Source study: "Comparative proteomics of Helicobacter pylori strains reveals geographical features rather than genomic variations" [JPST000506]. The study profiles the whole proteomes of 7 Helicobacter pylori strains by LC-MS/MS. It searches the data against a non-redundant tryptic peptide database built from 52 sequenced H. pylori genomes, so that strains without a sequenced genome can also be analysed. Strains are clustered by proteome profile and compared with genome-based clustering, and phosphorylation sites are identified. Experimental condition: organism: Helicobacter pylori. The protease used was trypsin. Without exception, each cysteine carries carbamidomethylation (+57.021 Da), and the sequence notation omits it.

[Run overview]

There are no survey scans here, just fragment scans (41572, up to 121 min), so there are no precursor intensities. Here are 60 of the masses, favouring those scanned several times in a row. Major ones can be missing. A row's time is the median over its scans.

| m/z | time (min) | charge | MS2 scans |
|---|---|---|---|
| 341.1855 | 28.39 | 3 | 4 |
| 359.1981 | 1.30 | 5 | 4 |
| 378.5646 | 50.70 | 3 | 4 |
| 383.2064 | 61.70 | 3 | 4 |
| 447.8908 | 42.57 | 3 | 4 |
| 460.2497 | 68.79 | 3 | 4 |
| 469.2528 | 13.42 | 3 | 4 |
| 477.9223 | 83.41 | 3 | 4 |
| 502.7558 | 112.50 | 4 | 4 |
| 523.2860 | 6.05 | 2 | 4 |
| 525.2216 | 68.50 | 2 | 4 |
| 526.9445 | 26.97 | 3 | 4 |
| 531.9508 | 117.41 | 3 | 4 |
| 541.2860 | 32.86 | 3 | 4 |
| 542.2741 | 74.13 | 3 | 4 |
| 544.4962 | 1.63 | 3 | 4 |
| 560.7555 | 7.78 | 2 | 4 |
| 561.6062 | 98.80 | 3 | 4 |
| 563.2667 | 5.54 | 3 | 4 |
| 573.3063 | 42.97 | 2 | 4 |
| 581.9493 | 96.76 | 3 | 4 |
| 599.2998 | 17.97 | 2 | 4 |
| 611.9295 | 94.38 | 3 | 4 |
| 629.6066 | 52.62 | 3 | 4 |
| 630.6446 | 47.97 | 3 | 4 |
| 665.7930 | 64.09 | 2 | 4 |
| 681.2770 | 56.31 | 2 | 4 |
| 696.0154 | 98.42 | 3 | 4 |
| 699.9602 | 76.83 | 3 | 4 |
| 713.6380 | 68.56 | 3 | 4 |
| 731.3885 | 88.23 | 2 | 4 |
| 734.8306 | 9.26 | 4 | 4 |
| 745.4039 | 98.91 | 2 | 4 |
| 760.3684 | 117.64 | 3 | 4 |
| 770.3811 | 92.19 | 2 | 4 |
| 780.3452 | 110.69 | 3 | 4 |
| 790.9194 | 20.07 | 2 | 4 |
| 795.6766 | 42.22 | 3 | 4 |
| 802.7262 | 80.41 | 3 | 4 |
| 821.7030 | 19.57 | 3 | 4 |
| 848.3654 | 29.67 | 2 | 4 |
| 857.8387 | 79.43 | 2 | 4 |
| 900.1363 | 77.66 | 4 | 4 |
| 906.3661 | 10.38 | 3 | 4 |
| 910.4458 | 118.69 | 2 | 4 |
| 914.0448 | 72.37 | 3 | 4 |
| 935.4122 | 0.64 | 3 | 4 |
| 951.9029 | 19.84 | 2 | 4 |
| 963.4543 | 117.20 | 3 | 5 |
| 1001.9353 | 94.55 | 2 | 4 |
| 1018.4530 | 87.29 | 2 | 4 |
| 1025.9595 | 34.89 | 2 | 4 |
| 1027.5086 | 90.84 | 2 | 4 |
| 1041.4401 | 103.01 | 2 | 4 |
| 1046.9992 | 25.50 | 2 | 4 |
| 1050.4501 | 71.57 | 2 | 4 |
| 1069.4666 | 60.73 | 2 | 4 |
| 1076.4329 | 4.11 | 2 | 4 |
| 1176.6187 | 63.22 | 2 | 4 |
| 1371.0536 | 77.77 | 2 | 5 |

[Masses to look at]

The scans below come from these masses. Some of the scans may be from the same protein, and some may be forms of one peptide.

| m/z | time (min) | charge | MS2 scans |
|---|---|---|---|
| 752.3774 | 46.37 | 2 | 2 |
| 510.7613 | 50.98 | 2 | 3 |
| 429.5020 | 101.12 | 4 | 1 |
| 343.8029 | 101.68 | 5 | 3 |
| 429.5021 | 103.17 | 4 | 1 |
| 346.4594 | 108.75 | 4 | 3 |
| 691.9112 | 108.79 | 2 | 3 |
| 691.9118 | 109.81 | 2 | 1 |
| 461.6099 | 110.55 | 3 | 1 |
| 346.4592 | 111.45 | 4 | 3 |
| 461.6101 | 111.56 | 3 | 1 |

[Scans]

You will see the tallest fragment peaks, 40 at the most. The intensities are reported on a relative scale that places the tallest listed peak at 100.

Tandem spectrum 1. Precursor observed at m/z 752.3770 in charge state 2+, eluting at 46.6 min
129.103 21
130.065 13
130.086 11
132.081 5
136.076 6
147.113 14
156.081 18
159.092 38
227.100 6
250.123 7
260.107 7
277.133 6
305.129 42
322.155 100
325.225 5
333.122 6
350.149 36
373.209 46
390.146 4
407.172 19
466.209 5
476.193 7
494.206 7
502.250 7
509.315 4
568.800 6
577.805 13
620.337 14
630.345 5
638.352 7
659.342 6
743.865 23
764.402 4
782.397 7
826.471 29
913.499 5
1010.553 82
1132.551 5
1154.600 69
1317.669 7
Peptide: WYGSPSPVKEPEK - almost certain, 99%
Marked peaks: y1-H2O at 129.10; y1-NH3 at 130.09; immonium Y at 136.08; y1 at 147.11; immonium W at 159.09; a2 at 322.16; internal PVK at 325.23; b2 at 350.15; y3 at 373.21; b3 at 407.17; a4 at 466.21; b4-H2O at 476.19; b4 at 494.21; y4 at 502.25; y11-H2O²⁺ at 568.80; y11²⁺ at 577.81; y5 at 630.35; internal PSPVKE at 638.35; y12²⁺ at 659.34; precursor-NH3²⁺ at 743.87; y7 at 826.47; y8 at 913.50; y9 at 1010.55; y11 at 1154.60; y12 at 1317.67

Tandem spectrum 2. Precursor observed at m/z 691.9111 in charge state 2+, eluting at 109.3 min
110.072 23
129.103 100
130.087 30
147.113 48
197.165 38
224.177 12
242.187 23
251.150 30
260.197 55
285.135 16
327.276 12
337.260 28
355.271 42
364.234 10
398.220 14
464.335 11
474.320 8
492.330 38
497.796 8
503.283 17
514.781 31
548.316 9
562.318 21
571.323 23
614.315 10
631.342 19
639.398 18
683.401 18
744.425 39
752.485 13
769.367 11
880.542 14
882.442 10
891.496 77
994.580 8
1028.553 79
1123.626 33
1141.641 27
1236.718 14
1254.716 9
Peptide: KLIHFLQNELK - almost certain, 99%
Marked peaks: immonium H at 110.07; y1-H2O at 129.10; y1-NH3 at 130.09; y1 at 147.11; b2-H2O at 224.18; b2 at 242.19; internal IH at 251.15; y2 at 260.20; internal HF at 285.14; a3 at 327.28; b3-H2O at 337.26; b3 at 355.27; internal LIH at 364.23; internal IHF at 398.22; a4 at 464.34; b4-H2O at 474.32; b4 at 492.33; b8²⁺ at 497.80; y4 at 503.28; y8²⁺ at 514.78; b9²⁺ at 562.32; y9²⁺ at 571.32; y5-NH3 at 614.32; y5 at 631.34; b5 at 639.40; precursor-NH3²⁺ at 683.40; y6 at 744.43; b6 at 752.49; b7 at 880.54; y7 at 891.50; b8 at 994.58; y8 at 1028.55; b9 at 1123.63; y9 at 1141.64; b10 at 1236.72; y10 at 1254.72

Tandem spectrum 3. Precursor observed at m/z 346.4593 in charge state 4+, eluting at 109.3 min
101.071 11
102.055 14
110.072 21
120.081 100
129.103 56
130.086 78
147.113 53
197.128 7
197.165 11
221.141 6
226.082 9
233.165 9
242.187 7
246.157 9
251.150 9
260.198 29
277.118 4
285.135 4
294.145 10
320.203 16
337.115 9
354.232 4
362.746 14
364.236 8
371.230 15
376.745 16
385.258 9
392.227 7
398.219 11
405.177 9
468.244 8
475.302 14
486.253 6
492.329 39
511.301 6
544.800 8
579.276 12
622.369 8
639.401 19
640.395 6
The same neutral mass as scan 2, in a different charge state and at about the same time. Shared peaks include that scan's b2, b4, b5, y1 and y2.
Peptide: KLIHFLQNELK - almost certain, 99%
Marked peaks: immonium Q at 101.07; immonium E at 102.06; immonium H at 110.07; immonium F at 120.08; y1-H2O at 129.10; y1-NH3 at 130.09; y1 at 147.11; b2 at 242.19; internal IH at 251.15; y2 at 260.20; internal HF at 285.14; b5²⁺ at 320.20; internal LIH at 364.24; y3-H2O at 371.23; b6²⁺ at 376.75; internal IHF at 398.22; b4-NH3 at 475.30; y4-NH3 at 486.25; b4 at 492.33; internal LIHF at 511.30; b5-NH3 at 622.37; b5 at 639.40

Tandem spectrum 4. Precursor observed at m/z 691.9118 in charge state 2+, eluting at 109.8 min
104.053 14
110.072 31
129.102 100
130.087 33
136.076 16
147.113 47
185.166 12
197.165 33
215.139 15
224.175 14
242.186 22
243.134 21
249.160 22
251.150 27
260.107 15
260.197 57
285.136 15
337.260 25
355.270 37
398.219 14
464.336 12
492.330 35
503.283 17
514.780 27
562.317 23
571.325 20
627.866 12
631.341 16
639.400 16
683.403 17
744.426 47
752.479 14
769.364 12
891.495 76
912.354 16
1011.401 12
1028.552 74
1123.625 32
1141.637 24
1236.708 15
The same neutral mass as scan 3, at another charge. Recurring here: that scan's b2, b4, b5, y1 and y2.
Peptide: KLIHFLQNELK - almost certain, 99%
Marked peaks: immonium H at 110.07; y1-H2O at 129.10; y1-NH3 at 130.09; y1 at 147.11; internal EL-CO at 215.14; b2-H2O at 224.18; b2 at 242.19; internal EL at 243.13; internal IH at 251.15; y2 at 260.20; internal HF at 285.14; b3-H2O at 337.26; b3 at 355.27; internal IHF at 398.22; a4 at 464.34; b4 at 492.33; y4 at 503.28; y8²⁺ at 514.78; b9²⁺ at 562.32; y9²⁺ at 571.33; y10²⁺ at 627.87; y5 at 631.34; b5 at 639.40; precursor-NH3²⁺ at 683.40; y6 at 744.43; b6 at 752.48; y7 at 891.50; y8 at 1028.55; b9 at 1123.63; y9 at 1141.64; b10 at 1236.71

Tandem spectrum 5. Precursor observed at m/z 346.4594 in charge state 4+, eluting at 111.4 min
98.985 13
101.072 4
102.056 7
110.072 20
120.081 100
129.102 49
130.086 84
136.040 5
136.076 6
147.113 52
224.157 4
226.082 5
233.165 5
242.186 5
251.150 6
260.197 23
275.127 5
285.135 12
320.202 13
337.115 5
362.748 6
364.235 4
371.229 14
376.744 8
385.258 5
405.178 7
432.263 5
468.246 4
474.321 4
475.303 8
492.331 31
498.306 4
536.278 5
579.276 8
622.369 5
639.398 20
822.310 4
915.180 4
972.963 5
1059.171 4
Same precursor as scan 3, but 2 min later. Shared peaks include scan 3's b2, b4, b5, b5²⁺, b6²⁺, y1 and y2.
Peptide: KLIHFLQNELK - almost certain, 99%
Marked peaks: immonium Q at 101.07; immonium E at 102.06; immonium H at 110.07; immonium F at 120.08; y1-H2O at 129.10; y1-NH3 at 130.09; y1 at 147.11; b2 at 242.19; internal IH at 251.15; y2 at 260.20; internal HF at 285.14; b5²⁺ at 320.20; internal LIH at 364.24; y3-H2O at 371.23; b6²⁺ at 376.74; b7-NH3²⁺ at 432.26; b4-H2O at 474.32; b4-NH3 at 475.30; b4 at 492.33; b5-NH3 at 622.37; b5 at 639.40

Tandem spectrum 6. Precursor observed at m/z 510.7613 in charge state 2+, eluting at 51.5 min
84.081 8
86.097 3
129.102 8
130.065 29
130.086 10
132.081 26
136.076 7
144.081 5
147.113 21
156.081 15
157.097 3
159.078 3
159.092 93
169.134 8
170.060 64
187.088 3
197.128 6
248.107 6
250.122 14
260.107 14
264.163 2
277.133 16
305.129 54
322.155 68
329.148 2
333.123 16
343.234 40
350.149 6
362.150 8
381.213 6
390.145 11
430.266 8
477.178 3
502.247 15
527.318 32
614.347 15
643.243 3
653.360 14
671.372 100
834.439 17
Relative to scan 1, the neutral mass is about 483.23 Da lighter. Recurring here: that scan's b2 and y1. Shifted by that mass: scan 1's y7 to 343.23 (y3 here), y8 to 430.27 (y4 here), y9 to 527.32 (y5 here), y11 to 671.37 (y7 here), y12 to 834.44 (y8 here).
Peptide: WYGSPSPVK - almost certain, 99%
Marked peaks: immonium K-NH3 at 84.08; y1-H2O at 129.10; y1-NH3 at 130.09; immonium Y at 136.08; y1 at 147.11; immonium W at 159.09; internal PV-CO at 169.13; internal PV at 197.13; y5²⁺ at 264.16; a2 at 322.16; internal GSPS at 329.15; y3 at 343.23; b2 at 350.15; internal PSPV at 381.21; y4 at 430.27; precursor-NH3²⁺ at 502.25; y5 at 527.32; y6 at 614.35; y7-H2O at 653.36; y7 at 671.37; y8 at 834.44

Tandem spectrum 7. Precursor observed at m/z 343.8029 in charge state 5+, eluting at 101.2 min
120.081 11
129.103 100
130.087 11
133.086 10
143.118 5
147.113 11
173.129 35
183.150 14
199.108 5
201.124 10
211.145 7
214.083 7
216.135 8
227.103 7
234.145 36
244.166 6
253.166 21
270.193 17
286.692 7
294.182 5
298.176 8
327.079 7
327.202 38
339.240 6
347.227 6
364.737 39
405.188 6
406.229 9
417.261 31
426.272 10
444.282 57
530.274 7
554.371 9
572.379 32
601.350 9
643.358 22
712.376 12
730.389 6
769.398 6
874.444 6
Peptide: IRFPESSGIGVKPISK - highly likely, 95%
Marked peaks: immonium F at 120.08; y1-H2O at 129.10; y1-NH3 at 130.09; y1 at 147.11; internal IS-CO at 173.13; internal PI-CO at 183.15; internal PE-CO at 199.11; internal IS at 201.12; internal PI at 211.15; y2-H2O at 216.14; internal PE at 227.10; y2 at 234.15; b2-NH3 at 253.17; b2 at 270.19; y5²⁺ at 286.69; internal PIS at 298.18; internal GIGV at 327.20; internal KPI at 339.24; y3 at 347.23; y7²⁺ at 364.74; b3 at 417.26; y4-H2O at 426.27; y4 at 444.28; internal RFPE at 530.27; y5-H2O at 554.37; y5 at 572.38; b5 at 643.36; b6-H2O at 712.38; b6 at 730.39; b8 at 874.44

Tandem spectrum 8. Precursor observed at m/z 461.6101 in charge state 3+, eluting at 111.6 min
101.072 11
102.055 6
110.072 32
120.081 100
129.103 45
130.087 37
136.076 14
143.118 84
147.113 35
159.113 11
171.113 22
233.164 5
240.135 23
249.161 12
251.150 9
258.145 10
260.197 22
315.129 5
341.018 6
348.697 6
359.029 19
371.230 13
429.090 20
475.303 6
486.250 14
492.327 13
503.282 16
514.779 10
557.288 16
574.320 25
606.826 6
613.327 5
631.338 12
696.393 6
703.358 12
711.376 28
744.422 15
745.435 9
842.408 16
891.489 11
The same neutral mass as scan 5, at another charge and at about the same time. Recurring here: that scan's b4, y1 and y2.
Peptide: KLIHFLQNELK - almost certain, 99%
Marked peaks: immonium Q at 101.07; immonium E at 102.06; immonium H at 110.07; immonium F at 120.08; y1-H2O at 129.10; y1-NH3 at 130.09; y1 at 147.11; internal IH at 251.15; y2 at 260.20; y3-H2O at 371.23; b4-NH3 at 475.30; y4-NH3 at 486.25; b4 at 492.33; y4 at 503.28; y8²⁺ at 514.78; y5-H2O at 613.33; y5 at 631.34; y6 at 744.42; y7 at 891.49

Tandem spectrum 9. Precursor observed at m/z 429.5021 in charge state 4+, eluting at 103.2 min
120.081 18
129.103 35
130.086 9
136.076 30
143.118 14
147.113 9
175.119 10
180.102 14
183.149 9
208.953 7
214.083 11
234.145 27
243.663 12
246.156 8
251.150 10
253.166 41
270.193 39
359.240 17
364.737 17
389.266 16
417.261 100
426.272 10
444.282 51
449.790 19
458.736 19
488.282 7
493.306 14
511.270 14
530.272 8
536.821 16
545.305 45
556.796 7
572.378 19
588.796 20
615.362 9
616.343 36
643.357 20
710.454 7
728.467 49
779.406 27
Same neutral mass as scan 7, at another charge, but 2 min later. Recurring here: that scan's b2, b3, b5, y1, y2, y4, y5 and y7²⁺.
Peptide: IRFPESSGIGVKPISK - almost certain, 99%
Marked peaks: immonium F at 120.08; y1-H2O at 129.10; y1-NH3 at 130.09; y1 at 147.11; y2 at 234.15; b2-NH3 at 253.17; b2 at 270.19; y7²⁺ at 364.74; a3 at 389.27; b3 at 417.26; y4-H2O at 426.27; y4 at 444.28; y9²⁺ at 449.79; y10²⁺ at 493.31; internal RFPE at 530.27; y11²⁺ at 536.82; y5 at 572.38; a5 at 615.36; b5 at 643.36; y7-H2O at 710.45; y7 at 728.47

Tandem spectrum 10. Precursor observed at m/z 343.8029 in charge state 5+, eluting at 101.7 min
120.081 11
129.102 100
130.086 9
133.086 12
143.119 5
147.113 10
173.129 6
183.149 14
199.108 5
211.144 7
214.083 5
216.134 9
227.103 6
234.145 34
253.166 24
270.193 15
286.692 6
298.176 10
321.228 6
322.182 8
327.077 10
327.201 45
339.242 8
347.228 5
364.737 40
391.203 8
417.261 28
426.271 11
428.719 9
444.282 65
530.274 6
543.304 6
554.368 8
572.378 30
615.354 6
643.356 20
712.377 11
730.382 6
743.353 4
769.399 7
The same precursor as scan 7. Recurring here: scan 7's b6, y1, y2, y3, y4, y5, y5²⁺ and y7²⁺.
Peptide: IRFPESSGIGVKPISK - highly likely, 95%
Marked peaks: immonium F at 120.08; y1-H2O at 129.10; y1-NH3 at 130.09; y1 at 147.11; internal PI-CO at 183.15; internal PE-CO at 199.11; internal PI at 211.14; y2-H2O at 216.13; internal PE at 227.10; y2 at 234.15; b2-NH3 at 253.17; b2 at 270.19; y5²⁺ at 286.69; internal PIS at 298.18; b5²⁺ at 322.18; internal GIGV at 327.20; internal KPI at 339.24; y3 at 347.23; y7²⁺ at 364.74; b3 at 417.26; y4-H2O at 426.27; b8-H2O²⁺ at 428.72; y4 at 444.28; internal RFPE at 530.27; y5-H2O at 554.37; y5 at 572.38; b5 at 643.36; b6-H2O at 712.38; b6 at 730.38

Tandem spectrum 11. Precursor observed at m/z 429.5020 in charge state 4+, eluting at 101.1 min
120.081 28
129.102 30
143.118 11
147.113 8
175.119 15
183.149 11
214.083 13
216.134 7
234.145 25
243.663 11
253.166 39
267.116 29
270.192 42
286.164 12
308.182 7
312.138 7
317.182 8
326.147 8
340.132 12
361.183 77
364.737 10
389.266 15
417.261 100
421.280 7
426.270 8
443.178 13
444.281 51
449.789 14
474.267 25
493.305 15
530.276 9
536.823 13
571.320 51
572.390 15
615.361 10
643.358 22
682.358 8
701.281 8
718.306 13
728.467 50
Same precursor as scan 9, but 2 min earlier. Shared peaks include that scan's y1, y2, y4, y7, y7²⁺, y9²⁺, y10²⁺ and y11²⁺.
Peptide: IRFPESSGIGVKPISK - almost certain, 99%
Marked peaks: immonium F at 120.08; y1-H2O at 129.10; y1 at 147.11; y2-H2O at 216.13; y2 at 234.15; b2-NH3 at 253.17; b2 at 270.19; y7²⁺ at 364.74; a3 at 389.27; b3 at 417.26; y8²⁺ at 421.28; y4-H2O at 426.27; y4 at 444.28; y9²⁺ at 449.79; y10²⁺ at 493.31; internal RFPE at 530.28; y11²⁺ at 536.82; a5 at 615.36; b5 at 643.36; y7 at 728.47

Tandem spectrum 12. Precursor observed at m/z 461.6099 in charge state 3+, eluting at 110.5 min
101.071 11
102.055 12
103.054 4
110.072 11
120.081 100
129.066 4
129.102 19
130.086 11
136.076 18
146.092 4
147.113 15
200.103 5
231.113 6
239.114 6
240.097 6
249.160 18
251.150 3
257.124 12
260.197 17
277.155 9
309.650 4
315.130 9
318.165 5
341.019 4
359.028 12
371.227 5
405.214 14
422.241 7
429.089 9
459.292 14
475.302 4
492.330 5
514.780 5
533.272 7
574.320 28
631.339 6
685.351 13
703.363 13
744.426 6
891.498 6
The same neutral mass as scan 2, in a different charge state. The peaks in common include that scan's b4, y1, y2, y5, y6, y7 and y8²⁺.
Peptide: KLIHFLQNELK - almost certain, 99%
Marked peaks: immonium Q at 101.07; immonium E at 102.06; immonium H at 110.07; immonium F at 120.08; y1-H2O at 129.10; y1-NH3 at 130.09; y1 at 147.11; internal IH at 251.15; y2 at 260.20; y3-H2O at 371.23; b4-NH3 at 475.30; b4 at 492.33; y8²⁺ at 514.78; y5 at 631.34; y6 at 744.43; y7 at 891.50
Probably mixed in: YIQQFEDAQLK, charge 3, m/z 461.57; its peaks: b2 at 277.16; b3 at 405.21; y4 at 459.29; b4 at 533.27; y5 at 574.32; y6 at 703.36

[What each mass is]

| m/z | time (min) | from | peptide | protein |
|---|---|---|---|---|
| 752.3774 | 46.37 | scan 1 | WYGSPSPVKEPEK | icd (or a close relative) |
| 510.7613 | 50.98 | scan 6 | WYGSPSPVK | icd |
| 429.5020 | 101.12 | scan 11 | IRFPESSGIGVKPISK | icd |
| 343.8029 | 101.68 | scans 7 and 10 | IRFPESSGIGVKPISK | icd |
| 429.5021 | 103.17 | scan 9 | IRFPESSGIGVKPISK | icd |
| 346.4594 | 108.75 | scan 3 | KLIHFLQNELK | icd |
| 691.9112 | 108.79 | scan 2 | KLIHFLQNELK | icd |
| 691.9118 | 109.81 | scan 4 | KLIHFLQNELK | icd |
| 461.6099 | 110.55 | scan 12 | KLIHFLQNELK | icd |
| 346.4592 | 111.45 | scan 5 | KLIHFLQNELK | icd |
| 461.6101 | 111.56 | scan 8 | KLIHFLQNELK | icd |

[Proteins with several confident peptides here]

- Scans 1, 2, 3, 4, 5, 6, 7, 8, 9, 10, 11 and 12: 4 peptides of Isocitrate dehydrogenase [NADP] (icd, P56063). These scans cover residues 143-155, 183-193 and 197-212 of its 425 residues. 1 of the peptides could also come from a close relative.